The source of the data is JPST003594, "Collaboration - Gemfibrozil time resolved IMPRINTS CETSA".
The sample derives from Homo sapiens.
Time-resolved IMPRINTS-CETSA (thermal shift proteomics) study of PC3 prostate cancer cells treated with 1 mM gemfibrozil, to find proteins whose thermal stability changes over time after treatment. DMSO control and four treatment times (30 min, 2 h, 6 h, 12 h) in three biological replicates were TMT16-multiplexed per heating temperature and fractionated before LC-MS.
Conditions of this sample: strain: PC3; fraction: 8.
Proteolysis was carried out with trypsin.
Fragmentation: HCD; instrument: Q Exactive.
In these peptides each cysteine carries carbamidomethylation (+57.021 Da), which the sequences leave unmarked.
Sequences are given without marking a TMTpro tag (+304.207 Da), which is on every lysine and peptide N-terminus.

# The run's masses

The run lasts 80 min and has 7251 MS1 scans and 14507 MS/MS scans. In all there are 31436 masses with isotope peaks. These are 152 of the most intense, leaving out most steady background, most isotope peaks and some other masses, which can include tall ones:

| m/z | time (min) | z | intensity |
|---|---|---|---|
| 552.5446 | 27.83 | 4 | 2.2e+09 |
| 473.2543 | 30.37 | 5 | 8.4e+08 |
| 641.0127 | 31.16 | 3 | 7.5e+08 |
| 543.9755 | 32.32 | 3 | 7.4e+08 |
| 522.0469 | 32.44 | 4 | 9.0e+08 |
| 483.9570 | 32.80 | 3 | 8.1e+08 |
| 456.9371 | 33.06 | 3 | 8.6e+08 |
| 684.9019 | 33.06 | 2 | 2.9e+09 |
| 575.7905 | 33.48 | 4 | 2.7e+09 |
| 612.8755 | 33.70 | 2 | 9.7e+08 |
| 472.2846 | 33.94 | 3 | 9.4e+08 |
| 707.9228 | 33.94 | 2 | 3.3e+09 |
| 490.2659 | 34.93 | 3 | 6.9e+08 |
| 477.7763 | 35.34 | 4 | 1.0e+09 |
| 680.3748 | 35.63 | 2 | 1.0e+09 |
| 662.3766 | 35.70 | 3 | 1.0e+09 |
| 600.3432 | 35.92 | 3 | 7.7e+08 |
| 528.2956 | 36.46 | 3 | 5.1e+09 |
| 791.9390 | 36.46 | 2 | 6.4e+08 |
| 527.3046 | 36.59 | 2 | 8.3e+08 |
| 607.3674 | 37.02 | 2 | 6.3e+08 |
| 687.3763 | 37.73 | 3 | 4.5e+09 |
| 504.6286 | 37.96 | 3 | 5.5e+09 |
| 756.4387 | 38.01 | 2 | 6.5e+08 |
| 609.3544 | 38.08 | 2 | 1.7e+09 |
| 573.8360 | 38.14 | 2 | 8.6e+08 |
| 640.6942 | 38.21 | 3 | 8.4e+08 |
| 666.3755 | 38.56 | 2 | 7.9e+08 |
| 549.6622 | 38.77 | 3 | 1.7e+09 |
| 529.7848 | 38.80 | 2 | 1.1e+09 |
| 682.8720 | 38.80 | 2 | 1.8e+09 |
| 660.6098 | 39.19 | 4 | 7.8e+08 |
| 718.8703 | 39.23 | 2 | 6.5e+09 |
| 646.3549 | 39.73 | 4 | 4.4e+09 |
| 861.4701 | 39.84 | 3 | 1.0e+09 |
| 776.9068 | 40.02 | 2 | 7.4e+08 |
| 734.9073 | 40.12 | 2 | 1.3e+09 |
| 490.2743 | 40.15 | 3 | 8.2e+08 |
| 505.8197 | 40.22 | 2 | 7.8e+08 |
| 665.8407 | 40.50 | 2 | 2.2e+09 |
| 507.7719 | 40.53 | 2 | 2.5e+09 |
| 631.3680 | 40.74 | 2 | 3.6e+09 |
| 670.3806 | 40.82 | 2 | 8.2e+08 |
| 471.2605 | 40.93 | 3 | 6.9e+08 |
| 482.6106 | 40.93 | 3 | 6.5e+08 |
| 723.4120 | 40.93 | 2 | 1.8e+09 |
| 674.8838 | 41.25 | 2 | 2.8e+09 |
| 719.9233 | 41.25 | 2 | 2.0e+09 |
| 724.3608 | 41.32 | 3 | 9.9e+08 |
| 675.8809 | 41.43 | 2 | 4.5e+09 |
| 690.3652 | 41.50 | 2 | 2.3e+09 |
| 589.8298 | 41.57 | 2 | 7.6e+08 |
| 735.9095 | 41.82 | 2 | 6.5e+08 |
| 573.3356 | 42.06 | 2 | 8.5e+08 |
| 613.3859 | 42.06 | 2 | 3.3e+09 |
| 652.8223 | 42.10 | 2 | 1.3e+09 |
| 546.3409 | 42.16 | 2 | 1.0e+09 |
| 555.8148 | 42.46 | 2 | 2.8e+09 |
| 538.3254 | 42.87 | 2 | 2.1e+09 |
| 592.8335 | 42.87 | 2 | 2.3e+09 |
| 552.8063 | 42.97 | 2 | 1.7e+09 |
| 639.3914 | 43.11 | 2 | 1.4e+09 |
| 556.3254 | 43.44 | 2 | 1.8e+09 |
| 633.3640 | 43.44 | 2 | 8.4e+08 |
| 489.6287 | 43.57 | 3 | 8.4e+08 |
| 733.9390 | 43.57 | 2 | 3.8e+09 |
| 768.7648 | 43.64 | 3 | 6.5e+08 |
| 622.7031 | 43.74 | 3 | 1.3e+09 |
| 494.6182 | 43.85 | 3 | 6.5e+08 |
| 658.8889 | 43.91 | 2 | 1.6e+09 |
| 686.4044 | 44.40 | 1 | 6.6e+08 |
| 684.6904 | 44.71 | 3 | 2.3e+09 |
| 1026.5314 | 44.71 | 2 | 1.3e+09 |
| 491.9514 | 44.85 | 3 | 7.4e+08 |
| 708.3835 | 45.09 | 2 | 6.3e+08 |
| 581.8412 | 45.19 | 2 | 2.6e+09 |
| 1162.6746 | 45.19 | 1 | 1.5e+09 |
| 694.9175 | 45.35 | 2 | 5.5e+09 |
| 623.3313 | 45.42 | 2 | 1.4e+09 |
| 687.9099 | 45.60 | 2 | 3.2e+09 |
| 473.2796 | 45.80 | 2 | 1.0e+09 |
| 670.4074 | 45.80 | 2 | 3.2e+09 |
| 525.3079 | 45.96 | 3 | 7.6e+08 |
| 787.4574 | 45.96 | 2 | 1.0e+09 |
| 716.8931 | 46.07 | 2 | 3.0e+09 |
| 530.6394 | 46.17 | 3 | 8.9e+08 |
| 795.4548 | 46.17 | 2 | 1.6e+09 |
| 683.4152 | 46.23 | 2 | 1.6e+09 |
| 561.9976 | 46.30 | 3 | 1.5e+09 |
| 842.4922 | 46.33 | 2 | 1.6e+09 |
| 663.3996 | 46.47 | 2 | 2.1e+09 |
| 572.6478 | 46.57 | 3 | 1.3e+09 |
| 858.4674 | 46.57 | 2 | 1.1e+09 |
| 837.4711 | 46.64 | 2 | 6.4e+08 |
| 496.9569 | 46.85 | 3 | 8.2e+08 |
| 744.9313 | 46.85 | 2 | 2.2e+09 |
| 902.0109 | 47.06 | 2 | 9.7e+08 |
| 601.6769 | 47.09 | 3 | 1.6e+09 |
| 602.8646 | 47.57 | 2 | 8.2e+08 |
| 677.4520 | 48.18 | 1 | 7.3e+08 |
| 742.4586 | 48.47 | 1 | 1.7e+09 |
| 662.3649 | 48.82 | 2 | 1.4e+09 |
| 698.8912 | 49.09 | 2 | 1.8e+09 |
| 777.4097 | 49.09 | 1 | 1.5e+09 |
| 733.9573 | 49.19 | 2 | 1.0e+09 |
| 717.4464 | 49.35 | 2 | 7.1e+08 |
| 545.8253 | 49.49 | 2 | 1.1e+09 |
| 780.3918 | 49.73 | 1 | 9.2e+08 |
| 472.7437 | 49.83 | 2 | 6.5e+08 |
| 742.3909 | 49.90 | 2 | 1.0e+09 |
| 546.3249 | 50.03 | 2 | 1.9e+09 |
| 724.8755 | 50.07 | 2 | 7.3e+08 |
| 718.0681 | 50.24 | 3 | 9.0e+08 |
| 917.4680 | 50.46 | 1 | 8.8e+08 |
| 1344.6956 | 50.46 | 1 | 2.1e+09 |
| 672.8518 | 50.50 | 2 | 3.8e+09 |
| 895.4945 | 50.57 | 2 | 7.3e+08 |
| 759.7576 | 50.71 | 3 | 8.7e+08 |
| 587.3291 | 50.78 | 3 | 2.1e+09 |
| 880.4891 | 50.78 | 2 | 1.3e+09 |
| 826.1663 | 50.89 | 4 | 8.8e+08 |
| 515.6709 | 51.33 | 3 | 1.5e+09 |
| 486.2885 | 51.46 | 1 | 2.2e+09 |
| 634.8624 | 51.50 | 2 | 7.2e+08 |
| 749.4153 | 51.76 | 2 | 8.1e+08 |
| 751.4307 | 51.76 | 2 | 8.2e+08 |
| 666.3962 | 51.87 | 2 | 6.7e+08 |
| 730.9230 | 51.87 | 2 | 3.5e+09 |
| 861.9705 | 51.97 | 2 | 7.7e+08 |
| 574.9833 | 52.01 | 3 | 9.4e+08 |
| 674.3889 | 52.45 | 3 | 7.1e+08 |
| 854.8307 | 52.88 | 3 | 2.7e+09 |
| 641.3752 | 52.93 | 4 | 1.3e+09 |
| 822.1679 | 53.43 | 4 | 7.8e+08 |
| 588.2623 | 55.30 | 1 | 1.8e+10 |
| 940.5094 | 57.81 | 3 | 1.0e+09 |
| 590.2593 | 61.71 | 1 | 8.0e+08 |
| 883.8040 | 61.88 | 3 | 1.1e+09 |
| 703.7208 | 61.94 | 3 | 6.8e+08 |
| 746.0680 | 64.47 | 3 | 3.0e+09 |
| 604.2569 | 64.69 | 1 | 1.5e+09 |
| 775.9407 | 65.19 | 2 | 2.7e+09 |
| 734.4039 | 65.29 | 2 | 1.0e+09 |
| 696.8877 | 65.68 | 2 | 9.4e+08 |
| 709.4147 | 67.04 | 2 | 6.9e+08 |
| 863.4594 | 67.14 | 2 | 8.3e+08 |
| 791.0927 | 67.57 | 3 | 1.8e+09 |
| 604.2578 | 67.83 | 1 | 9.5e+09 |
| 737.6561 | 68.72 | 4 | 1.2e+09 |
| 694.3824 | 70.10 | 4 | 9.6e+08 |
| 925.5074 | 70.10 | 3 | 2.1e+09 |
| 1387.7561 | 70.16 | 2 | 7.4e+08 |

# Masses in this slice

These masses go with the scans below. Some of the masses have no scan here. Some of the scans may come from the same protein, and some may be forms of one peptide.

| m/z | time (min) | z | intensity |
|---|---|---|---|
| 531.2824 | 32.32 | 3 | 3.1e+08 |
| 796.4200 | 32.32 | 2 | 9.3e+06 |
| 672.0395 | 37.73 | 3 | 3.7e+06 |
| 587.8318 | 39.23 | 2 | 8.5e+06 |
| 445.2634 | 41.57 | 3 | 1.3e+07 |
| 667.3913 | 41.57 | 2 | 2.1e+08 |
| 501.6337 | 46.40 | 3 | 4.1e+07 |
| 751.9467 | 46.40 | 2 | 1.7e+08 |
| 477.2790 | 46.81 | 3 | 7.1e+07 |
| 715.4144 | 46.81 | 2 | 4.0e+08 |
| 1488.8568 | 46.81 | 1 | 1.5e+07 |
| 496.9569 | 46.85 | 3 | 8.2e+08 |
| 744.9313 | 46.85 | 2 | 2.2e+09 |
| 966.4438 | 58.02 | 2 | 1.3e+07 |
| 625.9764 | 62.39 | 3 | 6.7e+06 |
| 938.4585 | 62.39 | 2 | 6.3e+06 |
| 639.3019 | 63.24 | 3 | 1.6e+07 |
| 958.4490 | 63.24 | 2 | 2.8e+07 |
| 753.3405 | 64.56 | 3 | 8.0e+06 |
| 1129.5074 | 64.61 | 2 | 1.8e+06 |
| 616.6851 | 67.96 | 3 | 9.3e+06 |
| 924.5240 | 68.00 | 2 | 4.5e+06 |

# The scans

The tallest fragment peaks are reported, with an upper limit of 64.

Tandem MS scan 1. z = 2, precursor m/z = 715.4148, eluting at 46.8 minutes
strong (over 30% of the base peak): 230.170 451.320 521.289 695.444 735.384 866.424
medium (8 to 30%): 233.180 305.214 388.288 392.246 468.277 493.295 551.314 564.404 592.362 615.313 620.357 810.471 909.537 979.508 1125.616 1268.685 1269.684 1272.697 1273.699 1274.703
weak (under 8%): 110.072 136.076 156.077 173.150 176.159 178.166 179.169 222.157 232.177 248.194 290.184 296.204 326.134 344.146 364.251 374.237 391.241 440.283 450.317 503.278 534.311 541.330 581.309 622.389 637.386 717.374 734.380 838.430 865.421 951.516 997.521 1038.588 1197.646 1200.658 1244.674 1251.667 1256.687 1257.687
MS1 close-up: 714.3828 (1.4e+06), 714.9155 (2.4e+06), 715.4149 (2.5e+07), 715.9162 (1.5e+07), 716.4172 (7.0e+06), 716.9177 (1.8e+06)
Leading candidate: SEVDMLK - high
From: Annexin A2 (ANXA2, P07355) (or a close relative)
Fragment annotation:
305.21 → whole tag
326.13 → int EVD-H2O
344.15 → int EVD
364.25 → a1
392.25 → b1
451.32 → y1
493.30 → a2
503.28 → b2-H2O
521.29 → b2
564.40 → y2
592.36 → a3
620.36 → b3
695.44 → y3
717.37 → b4-H2O
735.38 → b4
810.47 → y4
838.43 → a5
866.42 → b5
909.54 → y5
951.52 → a6
979.51 → b6
1038.59 → y6

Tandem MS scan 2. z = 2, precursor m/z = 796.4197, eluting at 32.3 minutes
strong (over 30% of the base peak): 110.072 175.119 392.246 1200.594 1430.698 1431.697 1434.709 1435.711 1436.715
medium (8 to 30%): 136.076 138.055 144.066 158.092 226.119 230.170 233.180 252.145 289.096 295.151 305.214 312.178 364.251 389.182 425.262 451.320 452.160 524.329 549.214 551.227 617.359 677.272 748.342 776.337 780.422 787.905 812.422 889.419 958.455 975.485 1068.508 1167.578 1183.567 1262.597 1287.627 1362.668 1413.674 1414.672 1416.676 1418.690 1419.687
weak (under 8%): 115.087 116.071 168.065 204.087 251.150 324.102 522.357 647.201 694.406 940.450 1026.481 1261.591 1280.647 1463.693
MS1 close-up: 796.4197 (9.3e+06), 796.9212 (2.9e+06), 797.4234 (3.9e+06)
Leading candidate: SPQYCQVIHR - high
From: Methanethiol oxidase (SELENBP1, Q13228)
Fragment annotation:
110.07 → Imm-H
136.08 → Imm-Y
158.09 → y1-NH3
175.12 → y1
295.15 → y2-NH3
305.21 → whole tag
312.18 → y2
364.25 → a1
389.18 → int PQY
392.25 → b1
425.26 → y3
452.16 → int QYC
524.33 → y4
549.21 → int PQYC
551.23 → int YCQV
617.36 → b3
677.27 → int PQYCQ
776.34 → int PQYCQV
780.42 → b4
787.91 → p-NH3^2
812.42 → y6
940.45 → b5
958.46 → y7-NH3
975.49 → y7
1068.51 → b6
1167.58 → b7
1183.57 → y9-NH3
1200.59 → y9

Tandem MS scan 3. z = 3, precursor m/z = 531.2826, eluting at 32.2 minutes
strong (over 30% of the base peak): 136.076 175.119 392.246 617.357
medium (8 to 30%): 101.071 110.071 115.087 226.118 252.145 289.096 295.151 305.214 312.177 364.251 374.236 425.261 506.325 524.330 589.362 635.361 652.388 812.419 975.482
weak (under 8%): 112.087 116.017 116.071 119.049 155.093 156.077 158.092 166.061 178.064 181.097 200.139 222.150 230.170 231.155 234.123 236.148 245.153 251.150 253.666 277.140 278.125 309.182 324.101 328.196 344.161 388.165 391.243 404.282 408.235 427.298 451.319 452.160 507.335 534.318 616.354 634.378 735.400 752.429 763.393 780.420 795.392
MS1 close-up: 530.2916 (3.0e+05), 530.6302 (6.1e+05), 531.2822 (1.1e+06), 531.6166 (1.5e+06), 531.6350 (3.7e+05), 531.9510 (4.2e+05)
The same neutral mass as scan 2, in a different charge state and at about the same time. Recurring here: that scan's b3, b4, y1, y2, y3, y4, y6 and y7.
Leading candidate: SPQYCQVIHR - high
From: Methanethiol oxidase (SELENBP1, Q13228)
Fragment annotation:
101.07 → Imm-Q
110.07 → Imm-H
112.09 → Imm-R-NH3
136.08 → Imm-Y
158.09 → y1-NH3
175.12 → y1
226.12 → int PQ
251.15 → int IH
289.10 → int CQ
295.15 → y2-NH3
305.21 → whole tag
312.18 → y2
324.10 → int YC
364.25 → a1
388.17 → int CQV
392.25 → b1
408.24 → y3-NH3
425.26 → y3
452.16 → int QYC
524.33 → y4
589.36 → a3
617.36 → b3
635.36 → y5-NH3
652.39 → y5
752.43 → a4
763.39 → b4-NH3
780.42 → b4
795.39 → y6-NH3
812.42 → y6
975.48 → y7

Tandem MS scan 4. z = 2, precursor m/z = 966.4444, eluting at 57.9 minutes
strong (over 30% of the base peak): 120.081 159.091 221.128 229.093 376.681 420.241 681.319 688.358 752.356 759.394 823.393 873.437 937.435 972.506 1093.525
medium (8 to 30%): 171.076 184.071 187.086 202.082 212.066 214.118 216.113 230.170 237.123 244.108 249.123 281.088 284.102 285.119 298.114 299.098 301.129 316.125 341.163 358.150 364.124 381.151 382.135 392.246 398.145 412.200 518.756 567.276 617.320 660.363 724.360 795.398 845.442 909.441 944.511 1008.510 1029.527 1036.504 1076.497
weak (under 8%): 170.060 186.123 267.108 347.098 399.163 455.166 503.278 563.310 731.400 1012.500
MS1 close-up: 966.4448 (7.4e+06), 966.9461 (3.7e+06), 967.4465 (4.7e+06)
Leading candidate: DM[Oxidation]NAANVGWNNSTFA - high
From: Macrophage migration inhibitory factor (MIF, P14174)
Fragment annotation:
120.08 → Imm-F
159.09 → Imm-W
237.12 → y2
298.11 → int NNS-H2O
316.13 → int NNS
358.15 → int GWN
392.25 → a1
420.24 → b1
503.28 → b2-CH4SO
567.28 → b2
617.32 → b3-CH4SO
681.32 → b3
688.36 → b4-CH4SO
724.36 → a4
752.36 → b4
759.39 → b5-CH4SO
795.40 → a5
823.39 → b5
873.44 → b6-CH4SO
909.44 → a6
937.44 → b6
972.51 → b7-CH4SO
1008.51 → a7
1029.53 → b8-CH4SO
1036.50 → b7
1076.50 → b8-NH3
1093.53 → b8

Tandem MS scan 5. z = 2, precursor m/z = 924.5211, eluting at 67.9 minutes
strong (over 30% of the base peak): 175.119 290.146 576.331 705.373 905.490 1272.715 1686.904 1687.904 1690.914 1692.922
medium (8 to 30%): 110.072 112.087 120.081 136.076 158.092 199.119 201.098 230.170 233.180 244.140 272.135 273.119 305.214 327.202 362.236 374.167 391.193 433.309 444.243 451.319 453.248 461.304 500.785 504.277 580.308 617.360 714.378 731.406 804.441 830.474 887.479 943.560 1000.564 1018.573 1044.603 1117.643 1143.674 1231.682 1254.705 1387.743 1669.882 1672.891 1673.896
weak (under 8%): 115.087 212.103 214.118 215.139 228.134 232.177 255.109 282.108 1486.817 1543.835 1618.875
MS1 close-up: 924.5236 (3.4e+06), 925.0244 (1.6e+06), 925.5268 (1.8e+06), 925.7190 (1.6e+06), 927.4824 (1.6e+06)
Leading candidate: GVDEVTIVNILTN[Deamidated]R - high
From: Annexin A2 (ANXA2, P07355)
Fragment annotation:
112.09 → Imm-R-NH3
158.09 → y1-NH3
175.12 → y1
214.12 → int VN
215.14 → int TI
228.13 → int NI
272.14 → y2-H2O
273.12 → y2-NH3
290.15 → y2
305.21 → whole tag
327.20 → int IVN
362.24 → b1
374.17 → y3-NH3
391.19 → y3
433.31 → a2
461.30 → b2
504.28 → y4
576.33 → b3
617.36 → y5
705.37 → b4
714.38 → y6-NH3
731.41 → y6
804.44 → b5
830.47 → y7
887.48 → b6-H2O
905.49 → b6
943.56 → y8
1000.56 → b7-H2O
1018.57 → b7
1044.60 → y9
1117.64 → b8
1143.67 → y10
1231.68 → b9
1254.71 → y11-H2O
1272.72 → y11
1387.74 → y12
1486.82 → y13

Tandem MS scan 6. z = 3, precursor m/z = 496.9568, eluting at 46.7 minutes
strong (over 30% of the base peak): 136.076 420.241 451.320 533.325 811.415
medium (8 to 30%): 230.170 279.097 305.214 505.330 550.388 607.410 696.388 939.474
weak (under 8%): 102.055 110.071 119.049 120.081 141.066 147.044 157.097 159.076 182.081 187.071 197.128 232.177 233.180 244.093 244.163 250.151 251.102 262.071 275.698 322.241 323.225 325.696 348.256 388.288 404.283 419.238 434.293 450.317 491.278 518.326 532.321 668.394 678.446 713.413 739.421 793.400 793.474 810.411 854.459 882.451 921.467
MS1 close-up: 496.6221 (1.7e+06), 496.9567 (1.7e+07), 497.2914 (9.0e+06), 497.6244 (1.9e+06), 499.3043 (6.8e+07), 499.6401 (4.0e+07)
Leading candidate: DLYDAGVK - high
From: Annexin A2 (ANXA2, P07355) (or a close relative)
Fragment annotation:
136.08 → Imm-Y
157.10 → int GV
159.08 → int DA-CO
187.07 → int DA
244.09 → int DAG
251.10 → int YD-CO
275.70 → y2^2
279.10 → int YD
305.21 → whole tag
420.24 → b1
434.29 → y1-NH3
451.32 → y1
491.28 → p-NH3^3
505.33 → a2
533.33 → b2
550.39 → y2
607.41 → y3
668.39 → a3
678.45 → y4
696.39 → b3
793.40 → b4-H2O
793.47 → y5
811.42 → b4
854.46 → a5
882.45 → b5
921.47 → b6-H2O
939.47 → b6

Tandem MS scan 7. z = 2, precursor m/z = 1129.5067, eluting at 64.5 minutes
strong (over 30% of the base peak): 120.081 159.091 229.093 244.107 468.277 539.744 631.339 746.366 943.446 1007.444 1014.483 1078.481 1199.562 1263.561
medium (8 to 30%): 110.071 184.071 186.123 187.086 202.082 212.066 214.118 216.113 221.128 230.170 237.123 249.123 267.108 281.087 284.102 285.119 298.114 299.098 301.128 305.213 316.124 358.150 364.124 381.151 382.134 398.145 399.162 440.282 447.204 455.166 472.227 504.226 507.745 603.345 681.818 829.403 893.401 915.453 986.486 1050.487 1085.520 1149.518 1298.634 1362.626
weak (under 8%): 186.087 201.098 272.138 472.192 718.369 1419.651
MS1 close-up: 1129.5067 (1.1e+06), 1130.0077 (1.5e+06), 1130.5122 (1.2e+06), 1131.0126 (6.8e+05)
Against scan 4, this peptide measures about 326.12 Da heavier. The peaks in common include scan 4's y2. Moved by the same mass: that scan's b1 to 746.37 (b3 here), b2 to 893.40 (b4 here), b3 to 1007.44 (b5 here), b4 to 1078.48 (b6 here), b5 to 1149.52 (b7 here).
Leading candidate: YYDM[Oxidation]NAANVGWNNSTFA - high
From: Macrophage migration inhibitory factor (MIF, P14174)
Fragment annotation:
120.08 → Imm-F
159.09 → Imm-W
184.07 → int NS-H2O
186.09 → int NA
186.12 → int NV-CO
201.10 → int NN-CO
202.08 → int NS
214.12 → int NV
216.11 → int GW-CO
221.13 → int TF-CO
229.09 → int NN
237.12 → y2
244.11 → int GW
249.12 → int TF
298.11 → int NNS-H2O
301.13 → int WN
305.21 → whole tag
316.12 → int NNS
358.15 → int GWN
440.28 → a1
468.28 → b1
472.19 → int GWNN
603.35 → a2
631.34 → b2
718.37 → a3
746.37 → b3
829.40 → b4-CH4SO
893.40 → b4
943.45 → b5-CH4SO
1007.44 → b5
1014.48 → b6-CH4SO
1050.49 → a6
1078.48 → b6
1085.52 → b7-CH4SO
1149.52 → b7
1199.56 → b8-CH4SO
1263.56 → b8
1298.63 → b9-CH4SO
1362.63 → b9
1419.65 → b10

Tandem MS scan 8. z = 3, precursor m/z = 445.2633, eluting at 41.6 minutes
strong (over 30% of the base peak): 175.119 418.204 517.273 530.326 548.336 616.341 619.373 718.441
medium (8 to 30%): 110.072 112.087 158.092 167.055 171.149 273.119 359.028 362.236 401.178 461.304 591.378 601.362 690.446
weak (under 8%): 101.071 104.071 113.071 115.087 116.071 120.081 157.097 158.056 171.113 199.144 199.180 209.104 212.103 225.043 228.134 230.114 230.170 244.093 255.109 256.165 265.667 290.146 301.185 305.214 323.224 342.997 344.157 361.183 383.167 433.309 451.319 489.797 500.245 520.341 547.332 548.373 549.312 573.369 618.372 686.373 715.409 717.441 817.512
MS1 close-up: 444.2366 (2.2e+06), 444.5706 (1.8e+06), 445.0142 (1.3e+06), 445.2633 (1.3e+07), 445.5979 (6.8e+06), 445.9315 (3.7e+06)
Leading candidate: GVSAVVVGADR - high
From: Methylthioribose-1-phosphate isomerase (MRI1, Q9BV20)
Fragment annotation:
112.09 → Imm-R-NH3
157.10 → int VG
158.09 → y1-NH3
171.11 → int AV
171.15 → int VV-CO
175.12 → y1
199.14 → int VV
228.13 → int VGA
244.09 → int GAD
256.17 → int VVG
273.12 → y2-NH3
290.15 → y2
305.21 → whole tag
344.16 → y3-NH3
361.18 → y3
362.24 → b1
401.18 → y4-NH3
418.20 → y4
433.31 → a2
461.30 → b2
500.25 → y5-NH3
517.27 → y5
520.34 → a3
530.33 → b3-H2O
548.34 → b3
591.38 → a4
601.36 → b4-H2O
616.34 → y6
619.37 → b4
690.45 → a5
715.41 → y7
718.44 → b5
817.51 → b6

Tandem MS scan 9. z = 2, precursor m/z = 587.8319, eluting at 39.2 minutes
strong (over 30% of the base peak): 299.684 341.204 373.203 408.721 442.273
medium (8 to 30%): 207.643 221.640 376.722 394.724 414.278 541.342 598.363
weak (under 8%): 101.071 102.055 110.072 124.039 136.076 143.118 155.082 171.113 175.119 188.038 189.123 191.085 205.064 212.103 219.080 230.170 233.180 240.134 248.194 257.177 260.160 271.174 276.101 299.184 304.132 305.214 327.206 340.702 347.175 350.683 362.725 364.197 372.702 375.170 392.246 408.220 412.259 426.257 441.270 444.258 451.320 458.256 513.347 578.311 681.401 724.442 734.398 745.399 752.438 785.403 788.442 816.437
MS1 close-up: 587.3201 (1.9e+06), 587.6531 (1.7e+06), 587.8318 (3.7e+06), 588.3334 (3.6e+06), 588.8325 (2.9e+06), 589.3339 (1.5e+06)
Leading candidate: HVGM[Oxidation]AVAGL - high
From: Proteasome subunit alpha type-3 (PSMA3, P25788)
Fragment annotation:
110.07 → Imm-H
171.11 → y2-H2O
189.12 → y2
191.09 → int M[Oxidation]A-CO
205.06 → int GM[Oxidation]
219.08 → int M[Oxidation]A
260.16 → y3
276.10 → int GM[Oxidation]A
304.13 → int VGM[Oxidation]
305.21 → whole tag
364.20 → b4-H2O^2
373.20 → b4^2
375.17 → int VGM[Oxidation]A
408.72 → b5^2
414.28 → a1
442.27 → b1
458.26 → b6^2
513.35 → a2
541.34 → b2
598.36 → b3
681.40 → b4-CH4SO
745.40 → b4
752.44 → b5-CH4SO
788.44 → a5
816.44 → b5

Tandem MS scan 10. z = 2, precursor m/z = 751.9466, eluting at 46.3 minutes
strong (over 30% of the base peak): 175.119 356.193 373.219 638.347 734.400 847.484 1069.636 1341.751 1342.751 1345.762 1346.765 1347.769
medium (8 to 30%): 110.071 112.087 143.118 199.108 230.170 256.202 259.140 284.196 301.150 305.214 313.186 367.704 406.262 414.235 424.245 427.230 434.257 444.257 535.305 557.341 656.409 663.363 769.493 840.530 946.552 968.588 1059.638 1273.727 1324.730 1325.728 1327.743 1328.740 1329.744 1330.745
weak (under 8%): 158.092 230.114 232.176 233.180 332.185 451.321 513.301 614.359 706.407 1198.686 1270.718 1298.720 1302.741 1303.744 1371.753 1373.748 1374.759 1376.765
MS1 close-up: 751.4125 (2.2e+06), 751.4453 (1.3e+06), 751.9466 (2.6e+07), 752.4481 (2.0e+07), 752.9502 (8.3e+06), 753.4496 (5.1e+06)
Leading candidate: ETQALVLAPTR - high
From: Eukaryotic initiation factor 4A-II (EIF4A2, Q14240)
Fragment annotation:
112.09 → Imm-R-NH3
158.09 → y1-NH3
175.12 → y1
259.14 → y2-NH3
284.20 → int ALV
301.15 → int TQA
305.21 → whole tag
313.19 → int QAL
356.19 → y3-NH3
373.22 → y3
406.26 → a1
414.24 → int TQAL
427.23 → y4-NH3
434.26 → b1
444.26 → y4
535.31 → b2
557.34 → y5
656.41 → y6
663.36 → b3
706.41 → a4
734.40 → b4
769.49 → y7
840.53 → y8
847.48 → b5
946.55 → b6
968.59 → y9
1059.64 → b7
1069.64 → y10

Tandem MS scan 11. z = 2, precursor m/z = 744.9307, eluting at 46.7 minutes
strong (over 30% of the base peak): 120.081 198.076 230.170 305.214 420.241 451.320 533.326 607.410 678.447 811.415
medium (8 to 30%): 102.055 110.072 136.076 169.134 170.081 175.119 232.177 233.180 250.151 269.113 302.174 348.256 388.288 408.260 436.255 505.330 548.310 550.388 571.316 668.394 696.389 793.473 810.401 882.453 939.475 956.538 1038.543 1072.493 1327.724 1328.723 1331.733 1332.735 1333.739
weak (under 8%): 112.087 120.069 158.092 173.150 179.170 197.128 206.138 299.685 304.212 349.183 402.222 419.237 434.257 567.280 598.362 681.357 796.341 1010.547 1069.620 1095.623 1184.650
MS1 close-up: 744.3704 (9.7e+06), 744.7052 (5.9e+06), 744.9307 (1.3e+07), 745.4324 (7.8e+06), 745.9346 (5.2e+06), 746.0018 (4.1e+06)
Same neutral mass as scan 6, at another charge and at about the same time. The peaks in common include that scan's b4, b5, b6, y1, y2, y3, y4 and y5.
Leading candidate: DLYDAGVK - high
From: Annexin A2 (ANXA2, P07355) (or a close relative)
Fragment annotation:
136.08 → Imm-Y
305.21 → whole tag
420.24 → b1
451.32 → y1
505.33 → a2
533.33 → b2
550.39 → y2
607.41 → y3
668.39 → a3
678.45 → y4
696.39 → b3
793.47 → y5
811.42 → b4
882.45 → b5
939.48 → b6
956.54 → y6
1010.55 → a7
1038.54 → b7
1069.62 → y7

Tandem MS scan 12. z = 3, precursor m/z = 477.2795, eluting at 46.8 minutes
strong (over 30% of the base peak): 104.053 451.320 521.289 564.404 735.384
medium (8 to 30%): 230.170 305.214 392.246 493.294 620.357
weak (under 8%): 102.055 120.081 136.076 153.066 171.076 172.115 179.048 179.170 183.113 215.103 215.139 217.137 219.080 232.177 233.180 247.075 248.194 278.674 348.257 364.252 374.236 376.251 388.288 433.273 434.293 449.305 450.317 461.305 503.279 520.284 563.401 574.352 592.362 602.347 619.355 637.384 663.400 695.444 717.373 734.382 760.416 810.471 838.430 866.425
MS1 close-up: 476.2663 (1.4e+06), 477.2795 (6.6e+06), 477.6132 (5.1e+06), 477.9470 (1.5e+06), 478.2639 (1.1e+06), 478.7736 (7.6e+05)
Same neutral mass as scan 1, in a different charge state and at about the same time. The peaks in common include scan 1's b2, b3, b4, b5, y1, y2, y3 and y4.
Leading candidate: SEVDMLK - high
From: Annexin A2 (ANXA2, P07355) (or a close relative)
Fragment annotation:
102.06 → Imm-E
104.05 → Imm-M
215.10 → int VD
219.08 → int DM-CO
247.08 → int DM
305.21 → whole tag
364.25 → a1
392.25 → b1
434.29 → y1-NH3
451.32 → y1
493.29 → a2
503.28 → b2-H2O
521.29 → b2
564.40 → y2
592.36 → a3
602.35 → b3-H2O
620.36 → b3
695.44 → y3
717.37 → b4-H2O
735.38 → b4
810.47 → y4
838.43 → a5
866.43 → b5

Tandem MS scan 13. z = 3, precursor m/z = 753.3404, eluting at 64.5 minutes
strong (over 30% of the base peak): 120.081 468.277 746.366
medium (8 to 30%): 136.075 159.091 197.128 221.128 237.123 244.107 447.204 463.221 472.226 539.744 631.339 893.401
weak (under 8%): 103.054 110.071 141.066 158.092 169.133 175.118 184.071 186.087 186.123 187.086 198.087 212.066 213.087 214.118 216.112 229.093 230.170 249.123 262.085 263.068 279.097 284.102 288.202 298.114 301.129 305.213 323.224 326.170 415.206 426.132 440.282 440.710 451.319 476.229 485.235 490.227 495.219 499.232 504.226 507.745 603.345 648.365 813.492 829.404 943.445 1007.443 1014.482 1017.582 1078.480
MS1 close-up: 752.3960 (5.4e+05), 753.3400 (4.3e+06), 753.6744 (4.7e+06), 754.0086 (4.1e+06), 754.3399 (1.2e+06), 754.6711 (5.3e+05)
The same neutral mass as scan 7, in a different charge state and at about the same time. The peaks in common include that scan's b1, b2, b3, b4, b5, b6 and y2.
Leading candidate: YYDM[Oxidation]NAANVGWNNSTFA - medium
From: Macrophage migration inhibitory factor (MIF, P14174), if the peptide is right
Fragment annotation:
120.08 → Imm-F
136.08 → Imm-Y
158.09 → int NA-CO
159.09 → Imm-W
186.09 → int NA
186.12 → int NV-CO
214.12 → int NV
216.11 → int GW-CO
221.13 → int TF-CO
229.09 → int NN
237.12 → y2
244.11 → int GW
249.12 → int TF
262.09 → int M[Oxidation]N
263.07 → int DM[Oxidation]
279.10 → int YD
301.13 → int WN
305.21 → whole tag
426.13 → int YDM[Oxidation]
440.28 → a1
468.28 → b1
603.35 → a2
631.34 → b2
746.37 → b3
829.40 → b4-CH4SO
893.40 → b4
943.45 → b5-CH4SO
1007.44 → b5
1014.48 → b6-CH4SO
1078.48 → b6

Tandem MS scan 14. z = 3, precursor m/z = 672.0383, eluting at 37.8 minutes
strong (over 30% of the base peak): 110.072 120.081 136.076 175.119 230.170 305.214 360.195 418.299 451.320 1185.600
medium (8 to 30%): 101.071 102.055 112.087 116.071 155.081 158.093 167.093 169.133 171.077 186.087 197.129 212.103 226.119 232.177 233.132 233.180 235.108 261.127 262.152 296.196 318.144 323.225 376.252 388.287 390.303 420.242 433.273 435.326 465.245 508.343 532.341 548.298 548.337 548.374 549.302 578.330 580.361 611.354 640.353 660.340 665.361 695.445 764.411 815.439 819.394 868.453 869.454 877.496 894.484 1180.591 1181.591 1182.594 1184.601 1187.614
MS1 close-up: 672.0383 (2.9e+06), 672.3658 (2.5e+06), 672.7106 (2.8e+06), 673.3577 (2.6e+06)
Leading candidate: none found

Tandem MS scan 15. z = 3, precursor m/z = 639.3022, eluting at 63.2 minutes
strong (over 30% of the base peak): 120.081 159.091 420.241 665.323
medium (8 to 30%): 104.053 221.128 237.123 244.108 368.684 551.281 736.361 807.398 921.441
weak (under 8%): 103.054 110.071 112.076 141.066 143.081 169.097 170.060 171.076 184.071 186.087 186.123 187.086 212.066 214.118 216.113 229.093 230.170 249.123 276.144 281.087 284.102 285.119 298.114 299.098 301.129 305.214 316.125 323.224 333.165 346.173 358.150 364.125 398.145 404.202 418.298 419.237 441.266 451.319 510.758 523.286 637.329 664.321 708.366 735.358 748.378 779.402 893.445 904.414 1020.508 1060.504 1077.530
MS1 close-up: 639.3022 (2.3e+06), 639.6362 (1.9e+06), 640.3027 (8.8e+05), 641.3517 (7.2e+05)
Compared with scan 4, this peptide measures about 15.99 Da lighter. Recurring here: scan 4's b1 and y2. Shifted by that mass: scan 4's b2 to 551.28, b3 to 665.32, b4 to 736.36, b5 to 807.40, b6 to 921.44.
Leading candidate: DMNAANVGWNNSTFA - high
From: Macrophage migration inhibitory factor (MIF, P14174)
Fragment annotation:
104.05 → Imm-M
120.08 → Imm-F
143.08 → int AA
159.09 → Imm-W
186.09 → int NA
186.12 → int NV-CO
214.12 → int NV
216.11 → int GW-CO
221.13 → int TF-CO
229.09 → int NN
237.12 → y2
244.11 → int GW
249.12 → int TF
298.11 → int NNS-H2O
301.13 → int WN
305.21 → whole tag
316.13 → int NNS
358.15 → int GWN
420.24 → b1
523.29 → a2
551.28 → b2
637.33 → a3
665.32 → b3
708.37 → a4
736.36 → b4
779.40 → a5
807.40 → b5
893.45 → a6
904.41 → b6-NH3
921.44 → b6
1020.51 → b7
1060.50 → b8-NH3
1077.53 → b8

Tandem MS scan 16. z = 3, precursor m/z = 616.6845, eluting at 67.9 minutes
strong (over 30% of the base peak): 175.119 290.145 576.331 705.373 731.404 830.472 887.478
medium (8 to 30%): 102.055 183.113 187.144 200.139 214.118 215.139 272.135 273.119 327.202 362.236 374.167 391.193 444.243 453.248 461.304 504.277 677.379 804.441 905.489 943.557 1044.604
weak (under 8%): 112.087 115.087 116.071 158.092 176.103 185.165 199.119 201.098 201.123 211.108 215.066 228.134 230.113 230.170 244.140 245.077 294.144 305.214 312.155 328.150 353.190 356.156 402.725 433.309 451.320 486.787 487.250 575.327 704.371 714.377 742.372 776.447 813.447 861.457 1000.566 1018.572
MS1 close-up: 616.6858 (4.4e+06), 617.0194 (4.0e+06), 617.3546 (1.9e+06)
The same neutral mass as scan 5, in a different charge state and at about the same time. Recurring here: that scan's y1, y2, y3, y4, y6, y7, y8 and y9.
Leading candidate: GVDEVTIVNILTN[Deamidated]R - high
From: Annexin A2 (ANXA2, P07355)
Fragment annotation:
102.06 → Imm-E
112.09 → Imm-R-NH3
158.09 → y1-NH3
175.12 → y1
183.11 → int VT-H2O
187.14 → int TI-CO
200.14 → int NI-CO
201.12 → int VT
214.12 → int VN
215.14 → int TI
228.13 → int NI
245.08 → int DE
272.14 → y2-H2O
273.12 → y2-NH3
290.15 → y2
305.21 → whole tag
327.20 → int IVN
362.24 → b1
374.17 → y3-NH3
391.19 → y3
433.31 → a2
461.30 → b2
487.25 → y4-NH3
504.28 → y4
576.33 → b3
677.38 → a4
705.37 → b4
714.38 → y6-NH3
731.40 → y6
776.45 → a5
804.44 → b5
813.45 → y7-NH3
830.47 → y7
887.48 → b6-H2O
905.49 → b6
943.56 → y8
1000.57 → b7-H2O
1018.57 → b7
1044.60 → y9

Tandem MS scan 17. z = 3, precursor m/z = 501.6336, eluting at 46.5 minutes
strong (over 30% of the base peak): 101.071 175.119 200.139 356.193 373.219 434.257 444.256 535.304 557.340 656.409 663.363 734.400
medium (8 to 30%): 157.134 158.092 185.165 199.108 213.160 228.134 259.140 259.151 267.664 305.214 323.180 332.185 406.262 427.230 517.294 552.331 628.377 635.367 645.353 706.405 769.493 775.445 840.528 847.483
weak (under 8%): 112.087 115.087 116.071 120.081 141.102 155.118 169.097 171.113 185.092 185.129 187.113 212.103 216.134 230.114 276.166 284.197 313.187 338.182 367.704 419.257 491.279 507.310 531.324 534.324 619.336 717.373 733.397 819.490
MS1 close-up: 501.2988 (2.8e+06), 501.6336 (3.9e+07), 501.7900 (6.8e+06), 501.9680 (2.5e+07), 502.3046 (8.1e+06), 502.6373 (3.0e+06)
The same neutral mass as scan 10, at another charge and at about the same time. Recurring here: that scan's b5, y1, y3, y4, y5, y6, y7 and y8.
Leading candidate: ETQALVLAPTR - high
From: Eukaryotic initiation factor 4A-II (EIF4A2, Q14240)
Fragment annotation:
101.07 → Imm-Q
112.09 → Imm-R-NH3
141.10 → int AP-CO
157.13 → int AL-CO
158.09 → y1-NH3
169.10 → int AP
171.11 → int PT-CO
175.12 → y1
185.13 → int AL
185.17 → int LV-CO
187.11 → y3^2
199.11 → int PT
212.10 → int TQ-H2O
213.16 → int LV
230.11 → int TQ
259.14 → y2-NH3
276.17 → y2
284.20 → int ALV
305.21 → whole tag
313.19 → int QAL
356.19 → y3-NH3
373.22 → y3
406.26 → a1
427.23 → y4-NH3
434.26 → b1
444.26 → y4
507.31 → a2
517.29 → b2-H2O
535.30 → b2
557.34 → y5
635.37 → a3
645.35 → b3-H2O
656.41 → y6
663.36 → b3
706.41 → a4
717.37 → b4-NH3
734.40 → b4
769.49 → y7
819.49 → a5
840.53 → y8
847.48 → b5

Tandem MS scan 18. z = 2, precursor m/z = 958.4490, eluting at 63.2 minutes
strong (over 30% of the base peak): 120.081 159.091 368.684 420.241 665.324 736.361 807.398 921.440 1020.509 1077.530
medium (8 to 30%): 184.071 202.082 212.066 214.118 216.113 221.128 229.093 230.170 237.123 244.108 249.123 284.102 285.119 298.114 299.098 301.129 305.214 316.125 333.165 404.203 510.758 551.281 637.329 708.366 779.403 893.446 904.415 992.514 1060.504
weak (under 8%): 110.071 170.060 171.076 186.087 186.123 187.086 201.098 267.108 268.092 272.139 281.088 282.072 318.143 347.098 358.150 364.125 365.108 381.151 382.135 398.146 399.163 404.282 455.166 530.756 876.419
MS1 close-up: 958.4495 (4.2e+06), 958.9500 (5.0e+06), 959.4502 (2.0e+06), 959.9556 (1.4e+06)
Same neutral mass as scan 15, at another charge and at about the same time. Shared peaks include scan 15's b2, b3, b4, b5, b6, b7, b8 and y2.
Leading candidate: DMNAANVGWNNSTFA - high
From: Macrophage migration inhibitory factor (MIF, P14174)
Fragment annotation:
120.08 → Imm-F
159.09 → Imm-W
184.07 → int NS-H2O
186.09 → int NA
186.12 → int NV-CO
201.10 → int NN-CO
202.08 → int NS
214.12 → int NV
216.11 → int GW-CO
221.13 → int TF-CO
229.09 → int NN
237.12 → y2
244.11 → int GW
249.12 → int TF
298.11 → int NNS-H2O
301.13 → int WN
305.21 → whole tag
316.13 → int NNS
358.15 → int GWN
420.24 → b1
551.28 → b2
637.33 → a3
665.32 → b3
708.37 → a4
736.36 → b4
779.40 → a5
807.40 → b5
893.45 → a6
904.42 → b6-NH3
921.44 → b6
992.51 → a7
1020.51 → b7
1060.50 → b8-NH3
1077.53 → b8

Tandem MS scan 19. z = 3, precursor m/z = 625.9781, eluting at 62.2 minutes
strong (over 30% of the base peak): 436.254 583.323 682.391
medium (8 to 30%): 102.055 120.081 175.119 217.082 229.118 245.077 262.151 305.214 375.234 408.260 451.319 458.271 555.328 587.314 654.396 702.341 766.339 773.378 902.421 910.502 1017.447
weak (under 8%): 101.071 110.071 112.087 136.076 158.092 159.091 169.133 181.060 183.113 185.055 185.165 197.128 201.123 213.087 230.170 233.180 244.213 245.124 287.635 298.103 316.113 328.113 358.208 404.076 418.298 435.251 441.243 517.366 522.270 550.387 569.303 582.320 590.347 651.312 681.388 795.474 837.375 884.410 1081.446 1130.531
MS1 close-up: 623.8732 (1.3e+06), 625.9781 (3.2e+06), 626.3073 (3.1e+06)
Leading candidate: MFVLDEADEM[Oxidation]LSR - high
From: Eukaryotic initiation factor 4A-I (EIF4A1, P60842) (or a close relative)
Fragment annotation:
102.06 → Imm-E
112.09 → Imm-R-NH3
120.08 → Imm-F
158.09 → y1-NH3
175.12 → y1
183.11 → int LS-H2O
201.12 → int LS
217.08 → int DE-CO
229.12 → int LD
245.08 → int DE
245.12 → y2-NH3
262.15 → y2
298.10 → int DEA-H2O
305.21 → whole tag
316.11 → int DEA
358.21 → y3-NH3
375.23 → y3
408.26 → a1
436.25 → b1
458.27 → y4-CH4SO
522.27 → y4
555.33 → a2
583.32 → b2
587.31 → y5-CH4SO
651.31 → y5
654.40 → a3
682.39 → b3
702.34 → y6-CH4SO
766.34 → y6
773.38 → y7-CH4SO
795.47 → b4
837.38 → y7
902.42 → y8-CH4SO
910.50 → b5
1017.45 → y9-CH4SO
1081.45 → y9
1130.53 → y10-CH4SO

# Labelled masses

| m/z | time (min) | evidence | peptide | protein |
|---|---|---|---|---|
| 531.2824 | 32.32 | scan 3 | SPQYCQVIHR | SELENBP1 |
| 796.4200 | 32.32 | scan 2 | SPQYCQVIHR | SELENBP1 |
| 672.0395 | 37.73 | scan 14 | not assigned | - |
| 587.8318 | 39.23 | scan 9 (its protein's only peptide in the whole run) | HVGM[Oxidation]AVAGL | PSMA3 (rests on one peptide) |
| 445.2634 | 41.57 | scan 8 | GVSAVVVGADR | MRI1 |
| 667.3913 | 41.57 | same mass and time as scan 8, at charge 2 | GVSAVVVGADR | MRI1 |
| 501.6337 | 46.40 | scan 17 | ETQALVLAPTR | EIF4A2 |
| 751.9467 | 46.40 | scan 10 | ETQALVLAPTR | EIF4A2 |
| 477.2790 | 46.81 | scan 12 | SEVDMLK | ANXA2 (or a close relative) |
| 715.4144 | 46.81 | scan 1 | SEVDMLK | ANXA2 (or a close relative) |
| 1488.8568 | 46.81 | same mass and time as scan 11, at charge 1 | DLYDAGVK | ANXA2 (or a close relative) |
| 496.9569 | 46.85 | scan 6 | DLYDAGVK | ANXA2 (or a close relative) |
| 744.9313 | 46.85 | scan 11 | DLYDAGVK | ANXA2 (or a close relative) |
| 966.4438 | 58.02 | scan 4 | DM[Oxidation]NAANVGWNNSTFA | MIF |
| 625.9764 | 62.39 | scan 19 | MFVLDEADEM[Oxidation]LSR | EIF4A1 (or a close relative) |
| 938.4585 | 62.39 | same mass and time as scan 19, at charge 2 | MFVLDEADEM[Oxidation]LSR | EIF4A1 (or a close relative) |
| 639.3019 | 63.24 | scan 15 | DMNAANVGWNNSTFA | MIF |
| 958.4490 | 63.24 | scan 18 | DMNAANVGWNNSTFA | MIF |
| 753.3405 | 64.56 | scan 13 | YYDM[Oxidation]NAANVGWNNSTFA (uncertain) | MIF, if the peptide is right |
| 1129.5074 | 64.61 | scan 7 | YYDM[Oxidation]NAANVGWNNSTFA | MIF |
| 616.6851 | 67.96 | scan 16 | GVDEVTIVNILTN[Deamidated]R | ANXA2 |
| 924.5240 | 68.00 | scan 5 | GVDEVTIVNILTN[Deamidated]R | ANXA2 |

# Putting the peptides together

- Scans 1, 5, 6, 11, 12 and 16: 3 peptides of Annexin A2 (ANXA2, P07355). These scans cover residues 50-63, 197-204 and 296-302 of its 339 residues. 2 of the peptides could also come from a close relative.
- Scans 4, 7, 15 and 18: 2 peptides of Macrophage migration inhibitory factor (MIF, P14174). These scans cover residues 99-115 of its 115 residues. Scan 13 may belong here too.